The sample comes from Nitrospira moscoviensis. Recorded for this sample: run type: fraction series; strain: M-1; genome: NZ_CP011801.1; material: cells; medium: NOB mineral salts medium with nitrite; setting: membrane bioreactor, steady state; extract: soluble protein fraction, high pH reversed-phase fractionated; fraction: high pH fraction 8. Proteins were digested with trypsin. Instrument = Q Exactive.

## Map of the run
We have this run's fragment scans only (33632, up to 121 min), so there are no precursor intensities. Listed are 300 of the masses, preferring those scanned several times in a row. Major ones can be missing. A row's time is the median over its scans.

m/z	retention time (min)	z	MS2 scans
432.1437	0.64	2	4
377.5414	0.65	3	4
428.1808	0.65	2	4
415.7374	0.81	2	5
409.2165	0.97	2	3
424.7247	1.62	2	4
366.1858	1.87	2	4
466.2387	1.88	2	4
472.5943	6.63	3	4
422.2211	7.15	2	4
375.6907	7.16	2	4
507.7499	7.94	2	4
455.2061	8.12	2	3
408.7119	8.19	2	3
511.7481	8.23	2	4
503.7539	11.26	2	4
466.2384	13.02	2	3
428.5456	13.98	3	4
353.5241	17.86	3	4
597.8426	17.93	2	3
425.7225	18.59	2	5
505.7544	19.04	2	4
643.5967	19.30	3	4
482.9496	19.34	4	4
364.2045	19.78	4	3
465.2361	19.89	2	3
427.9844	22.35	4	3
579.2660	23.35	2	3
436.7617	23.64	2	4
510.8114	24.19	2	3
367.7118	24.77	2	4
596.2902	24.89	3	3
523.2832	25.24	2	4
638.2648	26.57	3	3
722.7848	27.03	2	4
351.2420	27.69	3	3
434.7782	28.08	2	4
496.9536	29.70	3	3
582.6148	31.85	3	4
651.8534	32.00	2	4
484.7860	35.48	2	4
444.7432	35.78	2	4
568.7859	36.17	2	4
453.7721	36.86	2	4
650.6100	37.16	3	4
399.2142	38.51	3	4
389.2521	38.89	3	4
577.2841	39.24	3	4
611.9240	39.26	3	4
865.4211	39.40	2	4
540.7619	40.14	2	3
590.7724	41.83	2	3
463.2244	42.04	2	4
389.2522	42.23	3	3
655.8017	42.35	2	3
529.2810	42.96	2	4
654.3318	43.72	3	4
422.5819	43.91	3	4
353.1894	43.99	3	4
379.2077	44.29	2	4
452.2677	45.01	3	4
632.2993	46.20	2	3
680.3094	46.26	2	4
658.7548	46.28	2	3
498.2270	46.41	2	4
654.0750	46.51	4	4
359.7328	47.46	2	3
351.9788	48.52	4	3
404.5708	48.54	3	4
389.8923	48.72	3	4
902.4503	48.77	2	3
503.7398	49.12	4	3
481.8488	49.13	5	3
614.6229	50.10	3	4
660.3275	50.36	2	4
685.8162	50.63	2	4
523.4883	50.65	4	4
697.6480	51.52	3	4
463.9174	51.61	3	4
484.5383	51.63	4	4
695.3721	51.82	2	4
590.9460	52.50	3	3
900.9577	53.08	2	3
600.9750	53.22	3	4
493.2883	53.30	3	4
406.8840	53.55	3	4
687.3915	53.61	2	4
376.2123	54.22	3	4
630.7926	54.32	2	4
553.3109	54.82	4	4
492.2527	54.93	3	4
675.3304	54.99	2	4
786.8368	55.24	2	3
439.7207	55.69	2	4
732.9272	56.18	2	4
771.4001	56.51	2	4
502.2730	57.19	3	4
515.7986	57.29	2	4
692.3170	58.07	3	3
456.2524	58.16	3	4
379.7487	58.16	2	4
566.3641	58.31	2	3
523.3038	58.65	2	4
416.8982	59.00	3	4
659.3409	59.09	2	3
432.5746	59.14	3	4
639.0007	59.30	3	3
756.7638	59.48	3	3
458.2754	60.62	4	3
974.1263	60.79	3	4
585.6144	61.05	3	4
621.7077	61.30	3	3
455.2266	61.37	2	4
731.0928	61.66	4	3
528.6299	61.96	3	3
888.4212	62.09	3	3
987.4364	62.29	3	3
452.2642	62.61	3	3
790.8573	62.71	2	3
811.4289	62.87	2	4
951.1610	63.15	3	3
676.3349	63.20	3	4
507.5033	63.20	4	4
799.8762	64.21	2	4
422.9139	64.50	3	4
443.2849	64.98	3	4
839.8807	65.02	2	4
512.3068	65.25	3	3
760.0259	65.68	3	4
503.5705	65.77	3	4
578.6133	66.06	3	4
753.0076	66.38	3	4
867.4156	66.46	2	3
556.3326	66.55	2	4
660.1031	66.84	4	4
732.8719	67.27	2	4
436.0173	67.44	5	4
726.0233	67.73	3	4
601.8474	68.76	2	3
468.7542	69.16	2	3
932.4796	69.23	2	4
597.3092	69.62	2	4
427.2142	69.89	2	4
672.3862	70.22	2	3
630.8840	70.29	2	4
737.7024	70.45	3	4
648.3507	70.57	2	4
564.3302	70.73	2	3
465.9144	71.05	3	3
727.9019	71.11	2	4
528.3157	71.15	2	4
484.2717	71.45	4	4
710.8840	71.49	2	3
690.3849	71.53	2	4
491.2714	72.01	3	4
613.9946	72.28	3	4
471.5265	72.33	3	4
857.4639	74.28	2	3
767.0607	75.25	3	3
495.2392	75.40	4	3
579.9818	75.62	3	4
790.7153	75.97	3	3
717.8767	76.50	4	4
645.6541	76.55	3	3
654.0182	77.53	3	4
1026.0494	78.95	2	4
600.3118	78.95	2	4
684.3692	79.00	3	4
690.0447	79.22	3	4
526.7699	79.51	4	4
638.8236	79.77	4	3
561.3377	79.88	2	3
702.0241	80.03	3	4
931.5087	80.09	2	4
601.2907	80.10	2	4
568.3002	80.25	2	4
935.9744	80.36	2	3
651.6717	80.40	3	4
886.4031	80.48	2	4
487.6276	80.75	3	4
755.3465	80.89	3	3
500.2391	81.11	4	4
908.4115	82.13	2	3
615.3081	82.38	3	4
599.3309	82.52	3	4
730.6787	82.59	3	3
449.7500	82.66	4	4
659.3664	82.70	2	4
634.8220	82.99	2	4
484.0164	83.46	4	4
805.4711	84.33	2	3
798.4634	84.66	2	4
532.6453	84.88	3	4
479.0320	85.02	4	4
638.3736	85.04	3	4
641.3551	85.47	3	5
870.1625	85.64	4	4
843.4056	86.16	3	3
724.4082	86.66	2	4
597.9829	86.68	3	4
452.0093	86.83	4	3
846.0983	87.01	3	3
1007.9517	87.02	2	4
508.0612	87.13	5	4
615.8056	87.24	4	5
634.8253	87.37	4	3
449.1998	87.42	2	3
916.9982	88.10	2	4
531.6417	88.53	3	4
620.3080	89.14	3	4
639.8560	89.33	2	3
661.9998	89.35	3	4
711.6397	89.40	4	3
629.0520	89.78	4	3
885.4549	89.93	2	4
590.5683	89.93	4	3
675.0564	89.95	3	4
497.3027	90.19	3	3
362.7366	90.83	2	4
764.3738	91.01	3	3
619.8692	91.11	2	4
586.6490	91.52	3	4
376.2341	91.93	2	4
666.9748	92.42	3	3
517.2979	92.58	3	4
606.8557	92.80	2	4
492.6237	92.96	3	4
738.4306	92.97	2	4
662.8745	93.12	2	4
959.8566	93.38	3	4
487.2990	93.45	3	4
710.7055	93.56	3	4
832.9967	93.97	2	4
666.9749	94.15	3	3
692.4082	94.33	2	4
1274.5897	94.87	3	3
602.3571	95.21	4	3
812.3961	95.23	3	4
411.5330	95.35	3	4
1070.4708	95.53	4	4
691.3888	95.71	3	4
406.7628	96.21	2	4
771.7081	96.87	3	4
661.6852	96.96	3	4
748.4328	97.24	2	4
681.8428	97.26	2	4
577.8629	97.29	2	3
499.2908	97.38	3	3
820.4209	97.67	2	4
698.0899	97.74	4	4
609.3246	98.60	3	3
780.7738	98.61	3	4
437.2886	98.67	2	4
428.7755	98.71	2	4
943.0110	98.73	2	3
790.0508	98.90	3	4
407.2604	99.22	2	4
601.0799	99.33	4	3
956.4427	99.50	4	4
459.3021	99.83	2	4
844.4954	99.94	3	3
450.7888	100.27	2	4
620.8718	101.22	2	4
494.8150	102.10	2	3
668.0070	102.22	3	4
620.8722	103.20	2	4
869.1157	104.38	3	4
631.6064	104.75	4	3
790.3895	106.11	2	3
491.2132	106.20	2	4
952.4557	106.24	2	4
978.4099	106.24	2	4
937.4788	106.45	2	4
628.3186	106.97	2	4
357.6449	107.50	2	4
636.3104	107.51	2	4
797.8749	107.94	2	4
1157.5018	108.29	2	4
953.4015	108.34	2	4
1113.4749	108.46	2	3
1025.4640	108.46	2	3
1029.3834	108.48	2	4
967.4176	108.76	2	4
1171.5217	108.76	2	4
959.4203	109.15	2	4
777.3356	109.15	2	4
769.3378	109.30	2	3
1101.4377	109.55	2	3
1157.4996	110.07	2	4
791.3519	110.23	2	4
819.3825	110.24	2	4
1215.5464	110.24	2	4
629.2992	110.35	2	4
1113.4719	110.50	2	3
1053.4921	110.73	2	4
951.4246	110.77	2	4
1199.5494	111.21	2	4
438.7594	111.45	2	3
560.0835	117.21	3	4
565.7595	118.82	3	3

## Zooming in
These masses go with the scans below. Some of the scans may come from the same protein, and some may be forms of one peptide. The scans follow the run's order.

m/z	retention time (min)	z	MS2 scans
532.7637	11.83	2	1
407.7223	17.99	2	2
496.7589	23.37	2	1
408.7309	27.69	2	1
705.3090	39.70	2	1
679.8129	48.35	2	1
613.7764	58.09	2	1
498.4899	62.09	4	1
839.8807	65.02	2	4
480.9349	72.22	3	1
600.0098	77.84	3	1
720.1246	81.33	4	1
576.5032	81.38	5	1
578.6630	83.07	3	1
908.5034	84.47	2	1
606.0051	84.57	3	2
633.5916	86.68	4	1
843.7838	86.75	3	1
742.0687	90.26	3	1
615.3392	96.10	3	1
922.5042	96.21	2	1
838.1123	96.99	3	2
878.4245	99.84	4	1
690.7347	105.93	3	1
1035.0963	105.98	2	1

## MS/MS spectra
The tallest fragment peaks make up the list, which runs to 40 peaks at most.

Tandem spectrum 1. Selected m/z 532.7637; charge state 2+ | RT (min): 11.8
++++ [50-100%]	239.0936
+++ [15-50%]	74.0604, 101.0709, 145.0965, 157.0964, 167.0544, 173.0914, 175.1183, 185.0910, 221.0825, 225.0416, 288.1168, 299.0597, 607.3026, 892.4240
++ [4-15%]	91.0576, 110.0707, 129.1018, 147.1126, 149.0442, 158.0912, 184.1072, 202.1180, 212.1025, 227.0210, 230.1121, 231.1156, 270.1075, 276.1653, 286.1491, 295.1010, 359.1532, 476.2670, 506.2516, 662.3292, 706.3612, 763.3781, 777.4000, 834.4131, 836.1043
Assignment: TADAVTTETR
Confidence: 99%
Competing matches: nothing close
Annotated peaks: 74.0604 [a1] | 145.0965 [a2] | 158.0912 [y1-NH3] | 173.0914 [b2] | 175.1183 [y1] | 270.1075 [b3-H2O] | 276.1653 [y2] | 288.1168 [b3] | 359.1532 [b4] | 506.2516 [y4] | 607.3026 [y5] | 706.3612 [y6] | 777.4000 [y7] | 892.4240 [y8]

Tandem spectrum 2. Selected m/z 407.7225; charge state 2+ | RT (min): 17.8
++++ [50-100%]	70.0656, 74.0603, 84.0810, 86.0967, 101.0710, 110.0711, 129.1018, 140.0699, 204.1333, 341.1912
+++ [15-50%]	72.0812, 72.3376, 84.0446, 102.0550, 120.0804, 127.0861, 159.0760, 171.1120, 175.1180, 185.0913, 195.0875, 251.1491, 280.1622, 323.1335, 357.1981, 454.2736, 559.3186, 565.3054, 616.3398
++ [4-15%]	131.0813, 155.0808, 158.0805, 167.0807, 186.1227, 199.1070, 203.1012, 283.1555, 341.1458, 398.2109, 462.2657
Assignment: TPGPSSLR
Confidence: 99%
Competing matches: nothing close
Annotated peaks: 70.0656 [P immonium] | 74.0603 [a1] | 86.0967 [L/I immonium] | 171.1120 [a2] | 175.1180 [y1] | 199.1070 [b2] | 280.1622 [y5^2+] | 357.1981 [y7^2+] | 462.2657 [y4] | 559.3186 [y5] | 616.3398 [y6]

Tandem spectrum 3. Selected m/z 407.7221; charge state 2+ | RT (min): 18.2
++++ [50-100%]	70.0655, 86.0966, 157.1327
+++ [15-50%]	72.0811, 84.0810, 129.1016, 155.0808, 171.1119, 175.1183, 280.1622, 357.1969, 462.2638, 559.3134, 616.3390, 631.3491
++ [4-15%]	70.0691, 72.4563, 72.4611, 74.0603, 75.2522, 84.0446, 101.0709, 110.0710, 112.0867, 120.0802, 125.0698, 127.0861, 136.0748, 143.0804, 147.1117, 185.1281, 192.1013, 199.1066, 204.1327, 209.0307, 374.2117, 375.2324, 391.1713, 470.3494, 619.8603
Same precursor as scan 2 and at about the same time. The peaks in common include that scan's b2, y1, y4, y5, y5^2+, y6 and y7^2+.
Assignment: TPGPSSLR
Confidence: 99%
Competing matches: nothing close
Annotated peaks: 70.0655 [P immonium] | 74.0603 [a1] | 86.0966 [L/I immonium] | 112.0867 [R-NH3 immonium] | 127.0861 [int(PG-CO)] | 155.0808 [int(PG)] | 171.1119 [a2] | 175.1183 [y1] | 199.1066 [b2] | 280.1622 [y5^2+] | 357.1969 [y7^2+] | 375.2324 [y3] | 462.2638 [y4] | 559.3134 [y5] | 616.3390 [y6]

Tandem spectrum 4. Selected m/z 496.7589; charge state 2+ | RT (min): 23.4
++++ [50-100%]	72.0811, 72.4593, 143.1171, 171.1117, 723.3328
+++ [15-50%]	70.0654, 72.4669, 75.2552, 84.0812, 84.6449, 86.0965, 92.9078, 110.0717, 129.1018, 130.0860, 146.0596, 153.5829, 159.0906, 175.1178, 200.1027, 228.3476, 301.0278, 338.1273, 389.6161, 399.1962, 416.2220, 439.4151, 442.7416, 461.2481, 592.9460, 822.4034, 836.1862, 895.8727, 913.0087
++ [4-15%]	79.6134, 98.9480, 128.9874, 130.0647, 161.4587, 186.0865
Assignment: AVVGSYPGSR
Confidence: 99%
Competing matches: nothing close
Annotated peaks: 70.0654 [P immonium] | 72.0811 [V immonium] | 143.1171 [a2] | 171.1117 [b2] | 175.1178 [y1] | 399.1962 [y4-NH3] | 416.2220 [y4] | 723.3328 [y7] | 822.4034 [y8]

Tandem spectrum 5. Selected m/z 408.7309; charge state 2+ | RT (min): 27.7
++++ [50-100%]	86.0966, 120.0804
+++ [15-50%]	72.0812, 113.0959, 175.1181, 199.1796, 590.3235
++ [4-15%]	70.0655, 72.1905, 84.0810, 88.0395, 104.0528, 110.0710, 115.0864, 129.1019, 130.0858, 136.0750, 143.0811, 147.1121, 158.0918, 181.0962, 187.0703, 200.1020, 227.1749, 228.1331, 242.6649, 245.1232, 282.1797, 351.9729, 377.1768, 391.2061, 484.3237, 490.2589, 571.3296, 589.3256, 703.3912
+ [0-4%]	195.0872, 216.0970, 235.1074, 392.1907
Assignment: LNVLSDR
Confidence: 95%
Competing matches: nothing close
Annotated peaks: 72.0812 [V immonium] | 86.0966 [L/I immonium] | 88.0395 [D immonium] | 158.0918 [y1-NH3] | 175.1181 [y1] | 228.1331 [b2] | 377.1768 [y3] | 490.2589 [y4] | 589.3256 [y5]

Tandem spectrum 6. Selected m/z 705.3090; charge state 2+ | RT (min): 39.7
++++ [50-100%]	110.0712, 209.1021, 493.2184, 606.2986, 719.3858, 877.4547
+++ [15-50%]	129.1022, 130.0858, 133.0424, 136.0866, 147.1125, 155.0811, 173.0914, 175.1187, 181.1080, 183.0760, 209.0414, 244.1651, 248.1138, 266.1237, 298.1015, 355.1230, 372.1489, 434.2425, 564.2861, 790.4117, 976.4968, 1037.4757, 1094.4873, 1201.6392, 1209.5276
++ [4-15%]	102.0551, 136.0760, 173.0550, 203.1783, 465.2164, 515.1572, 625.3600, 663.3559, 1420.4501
Assignment: EADGC[+57.0215]SALLGC[+57.0215]TR
Confidence: 99%
Competing matches: nothing close
Annotated peaks: 102.0551 [a1] | 133.0424 [C(cam) immonium] | 173.0550 [int(DG)] | 173.0914 [a2] | 175.1187 [y1] | 183.0760 [b2-H2O] | 298.1015 [b3-H2O] | 355.1230 [b4-H2O] | 493.2184 [y4] | 515.1572 [b5-H2O] | 606.2986 [y5] | 719.3858 [y6] | 790.4117 [y7] | 877.4547 [y8] | 1037.4757 [y9] | 1094.4873 [y10] | 1209.5276 [y11]
Likely interfering peptide: HAGAQVVVVDMGVK, 2+, precursor 705.38. Ions: 147.1125 [y1] | 209.1021 [b2] | 266.1237 [b3] | 434.2425 [y4] | 465.2164 [b5] | 564.2861 [b6] | 663.3559 [b7]

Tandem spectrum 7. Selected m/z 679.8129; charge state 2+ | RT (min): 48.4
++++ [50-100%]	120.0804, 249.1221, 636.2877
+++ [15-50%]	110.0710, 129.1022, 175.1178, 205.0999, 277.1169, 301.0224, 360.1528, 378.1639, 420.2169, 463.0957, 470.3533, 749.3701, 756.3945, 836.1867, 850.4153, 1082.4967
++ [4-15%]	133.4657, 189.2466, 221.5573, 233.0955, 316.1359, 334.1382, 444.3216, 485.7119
Assignment: FETMTLTDSTGR
Confidence: 99%
Competing matches: nothing close
Annotated peaks: 120.0804 [F immonium] | 175.1178 [y1] | 205.0999 [int(TM-CO)] | 233.0955 [int(TM)] | 249.1221 [a2] | 277.1169 [b2] | 334.1382 [int(TMT)] | 360.1528 [b3-H2O] | 378.1639 [b3] | 420.2169 [y4] | 636.2877 [y6] | 749.3701 [y7] | 850.4153 [y8] | 1082.4967 [y10]

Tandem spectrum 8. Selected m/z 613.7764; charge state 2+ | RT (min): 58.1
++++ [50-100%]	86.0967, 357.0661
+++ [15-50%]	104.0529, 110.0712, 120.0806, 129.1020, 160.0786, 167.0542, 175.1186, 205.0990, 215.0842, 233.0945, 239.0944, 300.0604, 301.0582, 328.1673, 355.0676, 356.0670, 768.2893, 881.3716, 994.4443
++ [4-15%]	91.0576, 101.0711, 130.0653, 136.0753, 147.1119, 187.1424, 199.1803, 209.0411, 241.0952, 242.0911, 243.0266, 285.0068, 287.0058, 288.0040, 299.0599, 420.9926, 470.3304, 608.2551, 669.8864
Assignment: MTIIC[+57.0215]SWC[+57.0215]R
Confidence: 99%
Competing matches: nothing close
Annotated peaks: 86.0967 [L/I immonium] | 104.0529 [M immonium] | 175.1186 [y1] | 205.0990 [a2] | 215.0842 [b2-H2O] | 233.0945 [b2] | 328.1673 [b3-H2O] | 608.2551 [y4] | 768.2893 [y5] | 881.3716 [y6] | 994.4443 [y7]

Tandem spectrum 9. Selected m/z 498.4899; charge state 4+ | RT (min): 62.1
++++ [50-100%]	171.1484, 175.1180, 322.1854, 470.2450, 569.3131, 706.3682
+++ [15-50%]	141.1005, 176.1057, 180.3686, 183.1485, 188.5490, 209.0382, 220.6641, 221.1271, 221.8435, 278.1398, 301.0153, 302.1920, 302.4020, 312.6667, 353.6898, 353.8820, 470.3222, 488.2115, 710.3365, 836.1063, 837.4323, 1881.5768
Assignment: VVFTNGC[+57.0215]FDLMHVGHTR as its M+1 isotope
Confidence: 90%
Competing matches: nothing close
Annotated peaks: 171.1484 [a2] | 175.1180 [y1] | 353.6898 [y6^2+] | 470.2450 [y4] | 569.3131 [y5] | 706.3682 [y6]

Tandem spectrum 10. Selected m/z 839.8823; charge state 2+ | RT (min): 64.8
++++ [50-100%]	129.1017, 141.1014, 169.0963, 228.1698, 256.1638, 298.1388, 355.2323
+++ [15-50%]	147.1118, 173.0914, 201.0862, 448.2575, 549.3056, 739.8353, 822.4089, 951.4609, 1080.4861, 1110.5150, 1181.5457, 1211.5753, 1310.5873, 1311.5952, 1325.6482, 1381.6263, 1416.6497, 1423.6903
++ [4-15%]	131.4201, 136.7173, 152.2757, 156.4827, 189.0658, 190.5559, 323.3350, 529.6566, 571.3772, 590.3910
Assignment: AEPAETEESWTGMIK
Confidence: 99%
Competing matches: nothing close
Annotated peaks: 129.1017 [y1-H2O] | 147.1118 [y1] | 173.0914 [a2] | 201.0862 [b2] | 298.1388 [b3] | 448.2575 [y4] | 549.3056 [y5] | 739.8353 [y13^2+] | 822.4089 [y7] | 951.4609 [y8] | 1080.4861 [y9] | 1181.5457 [y10] | 1310.5873 [y11] | 1311.5952 [y11 isotope] | 1381.6263 [y12]

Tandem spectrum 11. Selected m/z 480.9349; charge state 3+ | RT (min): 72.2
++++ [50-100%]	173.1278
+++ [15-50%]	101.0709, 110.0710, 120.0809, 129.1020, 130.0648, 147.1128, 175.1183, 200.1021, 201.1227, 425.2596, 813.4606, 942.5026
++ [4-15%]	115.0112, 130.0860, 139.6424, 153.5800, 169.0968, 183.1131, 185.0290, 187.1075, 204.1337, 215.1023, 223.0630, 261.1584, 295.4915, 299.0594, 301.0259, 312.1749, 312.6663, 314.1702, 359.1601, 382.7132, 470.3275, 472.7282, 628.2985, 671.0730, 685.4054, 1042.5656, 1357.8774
Assignment: TVAQVEQFLLHR
Confidence: 99%
Competing matches: nothing close
Annotated peaks: 101.0709 [Q immonium] | 110.0710 [H immonium] | 120.0809 [F immonium] | 173.1278 [a2] | 175.1183 [y1] | 183.1131 [b2-H2O] | 200.1021 [int(AQ)] | 201.1227 [b2] | 261.1584 [y4-NH3^2+] | 312.1749 [y2] | 425.2596 [y3] | 685.4054 [y5] | 813.4606 [y6] | 942.5026 [y7]

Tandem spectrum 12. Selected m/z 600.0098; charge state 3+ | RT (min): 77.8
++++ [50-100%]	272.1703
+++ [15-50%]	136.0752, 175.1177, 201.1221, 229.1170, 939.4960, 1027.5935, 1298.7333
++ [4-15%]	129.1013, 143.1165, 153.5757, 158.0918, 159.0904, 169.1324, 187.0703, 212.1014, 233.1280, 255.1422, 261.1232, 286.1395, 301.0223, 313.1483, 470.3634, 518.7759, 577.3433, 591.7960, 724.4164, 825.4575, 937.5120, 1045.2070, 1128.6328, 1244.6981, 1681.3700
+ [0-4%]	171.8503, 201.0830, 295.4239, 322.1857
Assignment: VEGLTPGLYVLIRDPR
Confidence: 90%
Competing matches: nothing close
Annotated peaks: 136.0752 [Y immonium] | 158.0918 [y1-NH3] | 175.1177 [y1] | 187.0703 [int(EG)] | 201.1221 [a2] | 229.1170 [b2] | 255.1422 [y2-NH3] | 272.1703 [y2] | 286.1395 [b3]

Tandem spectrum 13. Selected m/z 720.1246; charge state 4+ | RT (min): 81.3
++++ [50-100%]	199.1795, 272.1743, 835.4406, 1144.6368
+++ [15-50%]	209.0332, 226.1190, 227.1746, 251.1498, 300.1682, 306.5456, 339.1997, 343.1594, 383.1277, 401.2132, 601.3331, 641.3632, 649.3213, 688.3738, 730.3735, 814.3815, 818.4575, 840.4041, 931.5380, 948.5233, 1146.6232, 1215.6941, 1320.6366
Assignment: LWGEPLRPFHAEYHPVIFSAIQNR
Confidence: 90%
Competing matches: nothing close
Annotated peaks: 272.1743 [a2] | 300.1682 [b2] | 601.3331 [y5] | 641.3632 [y11^2+] | 688.3738 [y6] | 835.4406 [y7] | 948.5233 [y8] | 1144.6368 [y10]

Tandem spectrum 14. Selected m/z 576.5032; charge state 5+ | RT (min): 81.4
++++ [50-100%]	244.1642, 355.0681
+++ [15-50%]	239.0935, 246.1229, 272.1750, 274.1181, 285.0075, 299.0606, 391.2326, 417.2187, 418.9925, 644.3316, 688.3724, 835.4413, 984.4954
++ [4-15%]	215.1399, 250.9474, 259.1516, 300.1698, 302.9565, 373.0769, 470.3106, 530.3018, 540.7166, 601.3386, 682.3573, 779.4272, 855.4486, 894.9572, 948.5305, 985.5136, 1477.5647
Assignment: LWGEPLRPFHAEYHPVIFSAIQNR as its M+1 isotope
Confidence: 90%
Competing matches: nothing close
Annotated peaks: 272.1750 [a2] | 300.1698 [b2] | 417.2187 [y3] | 530.3018 [y4] | 601.3386 [y5] | 644.3316 [b11-NH3^2+] | 688.3724 [y6] | 835.4413 [y7] | 948.5305 [y8]

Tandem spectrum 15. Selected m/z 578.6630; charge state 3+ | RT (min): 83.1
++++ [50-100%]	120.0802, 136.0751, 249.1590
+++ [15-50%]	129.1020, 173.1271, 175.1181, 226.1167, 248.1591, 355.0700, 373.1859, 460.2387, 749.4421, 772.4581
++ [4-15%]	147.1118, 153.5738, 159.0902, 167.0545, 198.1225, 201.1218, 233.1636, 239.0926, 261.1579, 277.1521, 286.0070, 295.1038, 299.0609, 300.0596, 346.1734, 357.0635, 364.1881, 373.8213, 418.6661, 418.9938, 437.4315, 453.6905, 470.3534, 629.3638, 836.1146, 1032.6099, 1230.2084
Assignment: YLSLPQFLALKPDTK
Confidence: 99%
Competing matches: nothing close
Annotated peaks: 120.0802 [F immonium] | 129.1020 [y1-H2O] | 136.0751 [Y immonium] | 147.1118 [y1] | 173.1271 [int(LS-CO)] | 198.1225 [int(PQ-CO)] | 201.1218 [int(LS)] | 226.1167 [int(PQ)] | 233.1636 [int(FL-CO)] | 248.1591 [y2] | 249.1590 [a2] | 261.1579 [int(FL)] | 277.1521 [b2] | 346.1734 [b3-H2O] | 364.1881 [b3] | 373.1859 [int(PQF)] | 460.2387 [y4] | 629.3638 [y11^2+] | 772.4581 [y7] | 1032.6099 [y9]

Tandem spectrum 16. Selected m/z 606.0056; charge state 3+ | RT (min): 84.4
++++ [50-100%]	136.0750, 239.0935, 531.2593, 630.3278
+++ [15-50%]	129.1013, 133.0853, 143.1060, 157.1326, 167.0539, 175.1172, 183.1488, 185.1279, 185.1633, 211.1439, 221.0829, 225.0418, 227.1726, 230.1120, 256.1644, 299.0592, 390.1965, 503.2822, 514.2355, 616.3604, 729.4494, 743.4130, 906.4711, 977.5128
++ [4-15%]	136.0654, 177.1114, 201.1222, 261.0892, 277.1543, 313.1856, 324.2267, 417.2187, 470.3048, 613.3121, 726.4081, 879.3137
Assignment: LAALQTQLAYLVNQNR
Confidence: 99%
Competing matches: nothing close
Annotated peaks: 136.0750 [Y immonium] | 157.1326 [a2] | 175.1172 [y1] | 185.1279 [b2] | 230.1120 [int(QT)] | 256.1644 [b3] | 277.1543 [int(YL)] | 313.1856 [int(ALQ)] | 417.2187 [y3] | 514.2355 [y4-NH3] | 531.2593 [y4] | 630.3278 [y5] | 726.4081 [b7] | 743.4130 [y6] | 906.4711 [y7] | 977.5128 [y8]
Likely interfering peptide: MEC[+57.0215]SLEEPLILINEK, 3+, precursor 606.64. Ions: 261.0892 [b2] | 390.1965 [y3] | 503.2822 [y4] | 616.3604 [y5] | 729.4494 [y6] | 879.3137 [b7]

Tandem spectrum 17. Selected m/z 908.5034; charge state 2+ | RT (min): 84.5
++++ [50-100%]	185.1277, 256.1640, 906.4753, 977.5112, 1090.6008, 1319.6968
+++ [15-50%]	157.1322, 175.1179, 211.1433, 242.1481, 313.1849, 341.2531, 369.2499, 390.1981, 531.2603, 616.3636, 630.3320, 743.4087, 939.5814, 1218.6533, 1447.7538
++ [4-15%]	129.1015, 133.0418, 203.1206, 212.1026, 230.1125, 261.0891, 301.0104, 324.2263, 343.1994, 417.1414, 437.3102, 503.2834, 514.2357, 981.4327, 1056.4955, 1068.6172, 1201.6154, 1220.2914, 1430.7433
The same neutral mass as scan 16, in a different charge state and at about the same time. The peaks in common include that scan's b2, b3, y1, y4, y5, y6, y7 and y8.
Assignment: LAALQTQLAYLVNQNR
Confidence: 99%
Competing matches: nothing close
Annotated peaks: 157.1322 [a2] | 175.1179 [y1] | 185.1277 [b2] | 212.1026 [int(QT-H2O)] | 230.1125 [int(QT)] | 242.1481 [int(LQ)] | 256.1640 [b3] | 313.1849 [int(ALQ)] | 341.2531 [a4] | 369.2499 [b4] | 514.2357 [y4-NH3] | 531.2603 [y4] | 630.3320 [y5] | 743.4087 [y6] | 906.4753 [y7] | 977.5112 [y8] | 1090.6008 [y9] | 1201.6154 [y10-NH3] | 1218.6533 [y10] | 1319.6968 [y11] | 1430.7433 [y12-NH3] | 1447.7538 [y12]
Likely interfering peptide: MEC[+57.0215]SLEEPLILINEK, 2+, precursor 909.45. Ions: 261.0891 [b2] | 390.1981 [y3] | 503.2834 [y4] | 616.3636 [y5] | 939.5814 [y8] | 1068.6172 [y9]

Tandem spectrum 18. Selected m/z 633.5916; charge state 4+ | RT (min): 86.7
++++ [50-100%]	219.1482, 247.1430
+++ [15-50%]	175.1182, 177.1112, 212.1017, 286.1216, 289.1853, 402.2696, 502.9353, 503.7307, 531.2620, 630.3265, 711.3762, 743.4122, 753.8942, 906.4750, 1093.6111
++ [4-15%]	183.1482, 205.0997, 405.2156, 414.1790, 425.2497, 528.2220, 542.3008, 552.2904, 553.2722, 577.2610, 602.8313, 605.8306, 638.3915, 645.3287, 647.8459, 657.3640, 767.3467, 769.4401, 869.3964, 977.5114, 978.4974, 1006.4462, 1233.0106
Assignment: QRADDKLAALQTQLAYLVNQNR as its M+2 isotope
Confidence: 90%
Competing matches: nothing close
Annotated peaks: 175.1182 [y1] | 405.2156 [b7-H2O^2+] | 531.2620 [y4] | 605.8306 [b11^2+] | 630.3265 [y5] | 711.3762 [b13-H2O^2+] | 743.4122 [y6] | 906.4750 [y7] | 977.5114 [y8]

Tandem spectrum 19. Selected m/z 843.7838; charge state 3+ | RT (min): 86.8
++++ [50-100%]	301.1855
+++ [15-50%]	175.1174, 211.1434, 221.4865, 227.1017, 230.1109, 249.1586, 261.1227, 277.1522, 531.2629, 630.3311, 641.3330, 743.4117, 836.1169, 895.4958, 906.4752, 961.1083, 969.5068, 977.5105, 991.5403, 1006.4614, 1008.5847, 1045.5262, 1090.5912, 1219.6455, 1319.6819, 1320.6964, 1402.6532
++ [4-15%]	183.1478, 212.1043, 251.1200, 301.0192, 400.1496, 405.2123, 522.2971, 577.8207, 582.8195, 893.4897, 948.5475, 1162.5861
Against scan 16, the neutral mass is about 713.33 Da heavier. Shared peaks include scan 16's y1, y4, y5, y6, y7 and y8. Moved by the same mass: that scan's b3 to 969.5068 (b9 here).
Assignment: QRADDKLAALQTQLAYLVNQNR
Confidence: 90%
Competing matches: nothing close
Annotated peaks: 175.1174 [y1] | 405.2123 [b7-H2O^2+] | 531.2629 [y4] | 630.3311 [y5] | 743.4117 [y6] | 906.4752 [y7] | 969.5068 [b9] | 977.5105 [y8] | 991.5403 [b18-NH3^2+] | 1090.5912 [y9] | 1319.6819 [y11] | 1320.6964 [y11 isotope]

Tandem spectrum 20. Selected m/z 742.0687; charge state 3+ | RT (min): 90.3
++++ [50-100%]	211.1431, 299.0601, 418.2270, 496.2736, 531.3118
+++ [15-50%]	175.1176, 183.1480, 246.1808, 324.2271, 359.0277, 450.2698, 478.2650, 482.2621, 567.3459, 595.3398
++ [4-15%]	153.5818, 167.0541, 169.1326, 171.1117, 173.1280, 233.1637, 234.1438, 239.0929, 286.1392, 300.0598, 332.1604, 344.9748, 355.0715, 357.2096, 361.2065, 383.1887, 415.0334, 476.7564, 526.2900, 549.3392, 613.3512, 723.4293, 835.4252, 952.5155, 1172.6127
Assignment: AHITTIDTVVAEALQQAQVSK as its M+1 isotope
Confidence: 40%
Competing matches: nothing close
Annotated peaks: 234.1438 [y2] | 476.7564 [b9^2+] | 478.2650 [y9-NH3^2+] | 526.2900 [b10^2+] | 835.4252 [b8-H2O] | 1172.6127 [y11]

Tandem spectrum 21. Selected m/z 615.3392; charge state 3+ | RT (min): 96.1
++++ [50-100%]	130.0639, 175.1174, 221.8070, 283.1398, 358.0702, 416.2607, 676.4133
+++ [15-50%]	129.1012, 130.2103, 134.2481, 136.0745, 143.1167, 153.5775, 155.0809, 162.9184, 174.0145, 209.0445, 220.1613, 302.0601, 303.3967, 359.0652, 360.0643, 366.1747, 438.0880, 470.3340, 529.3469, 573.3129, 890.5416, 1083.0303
Assignment: QMLDLAPGQTLFLIQR
Confidence: 90%
Competing matches: nothing close
Annotated peaks: 175.1174 [y1] | 283.1398 [int(PGQ)] | 416.2607 [y3] | 529.3469 [y4] | 676.4133 [y5] | 890.5416 [y7]

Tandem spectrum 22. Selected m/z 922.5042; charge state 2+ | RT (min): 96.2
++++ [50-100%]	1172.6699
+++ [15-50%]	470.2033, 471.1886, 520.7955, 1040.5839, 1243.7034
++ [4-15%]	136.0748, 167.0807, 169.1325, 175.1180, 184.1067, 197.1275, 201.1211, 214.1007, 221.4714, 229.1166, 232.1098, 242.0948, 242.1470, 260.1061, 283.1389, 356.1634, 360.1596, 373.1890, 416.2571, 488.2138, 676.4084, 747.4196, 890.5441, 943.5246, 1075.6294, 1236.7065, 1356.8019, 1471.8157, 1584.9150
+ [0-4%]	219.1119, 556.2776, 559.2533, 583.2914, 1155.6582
Same neutral mass as scan 21, in a different charge state and at about the same time. Recurring here: that scan's y1, y3, y5 and y7.
Assignment: QMLDLAPGQTLFLIQR
Confidence: 99%
Competing matches: nothing close
Annotated peaks: 175.1180 [y1] | 201.1211 [int(LD-CO)] | 229.1166 [int(LD)] | 232.1098 [a2] | 242.0948 [b2-H2O] | 242.1470 [int(IQ)] | 260.1061 [b2] | 283.1389 [int(PGQ)] | 356.1634 [b3-NH3] | 360.1596 [int(MLD)] | 373.1890 [b3] | 416.2571 [y3] | 470.2033 [b4-H2O] | 471.1886 [b4-NH3] | 488.2138 [b4] | 583.2914 [b5-H2O] | 676.4084 [y5] | 890.5441 [y7] | 1075.6294 [y9] | 1155.6582 [y10-NH3] | 1172.6699 [y10] | 1243.7034 [y11] | 1356.8019 [y12] | 1471.8157 [y13] | 1584.9150 [y14]

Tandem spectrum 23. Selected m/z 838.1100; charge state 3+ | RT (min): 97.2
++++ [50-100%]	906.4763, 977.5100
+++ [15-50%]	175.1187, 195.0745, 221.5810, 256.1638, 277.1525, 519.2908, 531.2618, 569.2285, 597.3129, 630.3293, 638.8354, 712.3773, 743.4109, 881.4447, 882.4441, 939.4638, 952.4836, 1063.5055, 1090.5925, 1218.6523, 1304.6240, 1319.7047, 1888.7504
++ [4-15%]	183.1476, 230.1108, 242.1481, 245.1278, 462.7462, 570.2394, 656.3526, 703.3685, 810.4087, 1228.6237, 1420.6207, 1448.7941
Relative to scan 19, the neutral mass is about 17.02 Da lighter. Shared peaks include that scan's y1, y4, y5, y6, y7, y8, y9 and y11. Moved by the same mass: scan 19's b9 to 952.4836.
Assignment: [-17.0265]-QRADDKLAALQTQLAYLVNQNR
Confidence: 99%
Competing matches: nothing close
Annotated peaks: 175.1187 [y1] | 230.1108 [int(QT)] | 242.1481 [int(LQ)] | 256.1638 [int(LAA)] | 277.1525 [int(YL)] | 531.2618 [y4] | 569.2285 [b5] | 597.3129 [b11^2+] | 630.3293 [y5] | 638.8354 [b12-H2O^2+] | 743.4109 [y6] | 810.4087 [b7] | 881.4447 [b8] | 882.4441 [b8 isotope] | 906.4763 [y7] | 952.4836 [b9] | 977.5100 [y8] | 1090.5925 [y9] | 1218.6523 [y10] | 1319.7047 [y11]

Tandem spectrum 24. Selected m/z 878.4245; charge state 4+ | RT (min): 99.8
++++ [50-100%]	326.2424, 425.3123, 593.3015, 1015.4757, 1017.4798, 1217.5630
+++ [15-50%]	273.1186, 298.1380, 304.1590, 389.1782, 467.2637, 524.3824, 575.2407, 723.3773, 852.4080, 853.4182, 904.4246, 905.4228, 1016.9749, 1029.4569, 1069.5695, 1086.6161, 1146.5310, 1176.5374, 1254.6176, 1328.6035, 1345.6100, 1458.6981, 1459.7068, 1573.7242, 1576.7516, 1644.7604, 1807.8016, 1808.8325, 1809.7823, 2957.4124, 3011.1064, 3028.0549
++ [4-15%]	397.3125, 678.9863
Assignment: VLLVVNTASFC[+57.0215]GNTPQYADLQAMYEQYKER as its M+2 isotope
Confidence: 90%
Competing matches: nothing close
Annotated peaks: 273.1186 [int(GNT)] | 304.1590 [y2] | 326.2424 [b3] | 389.1782 [int(PQY)] | 397.3125 [a4] | 425.3123 [b4] | 524.3824 [b5] | 575.2407 [int(PQYAD)] | 723.3773 [y5] | 852.4080 [y6] | 853.4182 [y6 isotope] | 904.4246 [y14^2+] | 1015.4757 [y7] | 1016.9749 [y16^2+] | 1017.4798 [y16^2+ isotope] | 1146.5310 [y8] | 1217.5630 [y9] | 1328.6035 [y10-NH3] | 1345.6100 [y10] | 1458.6981 [y11] | 1459.7068 [b14-NH3] | 1573.7242 [y12] | 1644.7604 [y13] | 1807.8016 [y14]

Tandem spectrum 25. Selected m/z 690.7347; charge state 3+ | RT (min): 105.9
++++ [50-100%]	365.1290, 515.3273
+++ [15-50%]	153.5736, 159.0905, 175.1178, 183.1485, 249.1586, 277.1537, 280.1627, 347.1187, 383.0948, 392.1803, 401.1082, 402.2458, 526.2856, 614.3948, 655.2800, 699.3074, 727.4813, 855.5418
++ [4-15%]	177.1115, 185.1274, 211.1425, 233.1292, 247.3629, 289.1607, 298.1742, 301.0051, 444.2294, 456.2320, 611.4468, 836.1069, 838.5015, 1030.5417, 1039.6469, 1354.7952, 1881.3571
Assignment: YLDLPISLDALQLVLLNR as its M+1 isotope
Confidence: 99%
Competing matches: nothing close
Annotated peaks: 175.1178 [y1] | 183.1485 [int(LP-CO)] | 185.1274 [int(AL)] | 211.1425 [int(LP)] | 249.1586 [a2] | 277.1537 [b2] | 280.1627 [int(PIS-H2O)] | 289.1607 [y2] | 298.1742 [int(PIS)] | 392.1803 [b3] | 402.2458 [y3] | 515.3273 [y4] | 526.2856 [int(PISLD)] | 614.3948 [y5] | 727.4813 [y6] | 838.5015 [y7-NH3] | 855.5418 [y7] | 1030.5417 [b9] | 1039.6469 [y9] | 1354.7952 [y12]

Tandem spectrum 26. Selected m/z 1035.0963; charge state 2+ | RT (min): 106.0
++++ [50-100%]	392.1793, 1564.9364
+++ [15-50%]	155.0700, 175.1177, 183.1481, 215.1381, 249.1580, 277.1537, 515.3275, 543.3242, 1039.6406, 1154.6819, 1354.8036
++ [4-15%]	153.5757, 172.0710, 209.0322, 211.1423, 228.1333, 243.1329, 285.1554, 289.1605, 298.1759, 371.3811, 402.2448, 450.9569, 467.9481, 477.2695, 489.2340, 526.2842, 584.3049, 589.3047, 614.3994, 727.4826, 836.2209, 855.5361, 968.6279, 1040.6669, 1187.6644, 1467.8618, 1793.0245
Assignment: YLDLPISLDALQLVLLNR
Confidence: 99%
Competing matches: nothing close
Annotated peaks: 175.1177 [y1] | 183.1481 [int(LP-CO)] | 211.1423 [int(LP)] | 228.1333 [int(LN)] | 249.1580 [a2] | 277.1537 [b2] | 289.1605 [y2] | 298.1759 [int(PIS)] | 392.1793 [b3] | 402.2448 [y3] | 515.3275 [y4] | 526.2842 [int(PISLD)] | 584.3049 [b5-H2O] | 614.3994 [y5] | 727.4826 [y6] | 855.5361 [y7] | 968.6279 [y8] | 1154.6819 [y10] | 1354.8036 [y12] | 1564.9364 [y14] | 1793.0245 [y16]

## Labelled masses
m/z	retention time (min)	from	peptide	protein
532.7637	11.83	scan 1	TADAVTTETR	Uncharacterized protein (A0A0K2GBX7)
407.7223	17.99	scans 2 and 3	TPGPSSLR	Uncharacterized protein (A0A0K2GF38)
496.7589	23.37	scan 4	AVVGSYPGSR	Phytanoyl-CoA dioxygenase (A0A0K2GB10)
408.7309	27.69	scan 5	LNVLSDR	Uncharacterized protein (A0A0K2GF38)
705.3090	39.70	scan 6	EADGC[+57.0215]SALLGC[+57.0215]TR	gcp
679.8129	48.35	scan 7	FETMTLTDSTGR	Uncharacterized protein (A0A0K2GF38)
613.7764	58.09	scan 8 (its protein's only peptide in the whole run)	MTIIC[+57.0215]SWC[+57.0215]R	Uncharacterized protein (A0A0K2GK49) (rests on one peptide)
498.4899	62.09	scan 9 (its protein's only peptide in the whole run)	VVFTNGC[+57.0215]FDLMHVGHTR as its M+1 isotope	rfaEb (rests on one peptide)
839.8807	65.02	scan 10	AEPAETEESWTGMIK	Uncharacterized protein (A0A0K2GBX7)
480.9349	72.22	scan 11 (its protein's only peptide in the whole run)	TVAQVEQFLLHR	recX (rests on one peptide)
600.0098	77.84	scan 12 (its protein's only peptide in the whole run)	VEGLTPGLYVLIRDPR	Nitroreductase domain-containing protein (A0A0K2GD22) (rests on one peptide)
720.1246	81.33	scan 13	LWGEPLRPFHAEYHPVIFSAIQNR	Phytanoyl-CoA dioxygenase (A0A0K2GB10)
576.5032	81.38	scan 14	LWGEPLRPFHAEYHPVIFSAIQNR as its M+1 isotope	Phytanoyl-CoA dioxygenase (A0A0K2GB10)
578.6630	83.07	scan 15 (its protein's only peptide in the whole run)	YLSLPQFLALKPDTK	Uncharacterized protein (A0A0K2GA57) (rests on one peptide)
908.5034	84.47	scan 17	LAALQTQLAYLVNQNR	Uncharacterized protein (A0A0K2GBX7)
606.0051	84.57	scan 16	LAALQTQLAYLVNQNR	Uncharacterized protein (A0A0K2GBX7)
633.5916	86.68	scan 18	QRADDKLAALQTQLAYLVNQNR as its M+2 isotope	Uncharacterized protein (A0A0K2GBX7)
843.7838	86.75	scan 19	QRADDKLAALQTQLAYLVNQNR	Uncharacterized protein (A0A0K2GBX7)
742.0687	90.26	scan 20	AHITTIDTVVAEALQQAQVSK as its M+1 isotope (only a guess)	gcp, if the peptide is right
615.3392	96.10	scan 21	QMLDLAPGQTLFLIQR	Uncharacterized protein (A0A0K2GF38)
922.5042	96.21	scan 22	QMLDLAPGQTLFLIQR	Uncharacterized protein (A0A0K2GF38)
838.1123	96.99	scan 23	[-17.0265]-QRADDKLAALQTQLAYLVNQNR	Uncharacterized protein (A0A0K2GBX7)
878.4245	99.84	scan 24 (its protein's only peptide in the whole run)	VLLVVNTASFC[+57.0215]GNTPQYADLQAMYEQYKER as its M+2 isotope	gpo (rests on one peptide)
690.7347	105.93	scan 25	YLDLPISLDALQLVLLNR as its M+1 isotope	Uncharacterized protein (A0A0K2GF38)
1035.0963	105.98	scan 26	YLDLPISLDALQLVLLNR	Uncharacterized protein (A0A0K2GF38)

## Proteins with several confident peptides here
- Scans 1, 10, 16, 17, 18, 19 and 23: 4 peptides of Uncharacterized protein (NITMOv2_2039, A0A0K2GBX7). These scans cover residues 61-70, 85-106 and 203-217 of its 229 residues.
- Scans 2, 3, 5, 7, 21, 22, 25 and 26: 5 peptides of Uncharacterized protein (NITMOv2_3176, A0A0K2GF38). These scans cover residues 155-161, 211-218, 274-291, 331-342 and 463-478 of its 481 residues.
- Scans 4, 13 and 14: 2 peptides of Phytanoyl-CoA dioxygenase (NITMOv2_1349, A0A0K2GB10). These scans cover residues 54-63 and 80-103 of its 252 residues.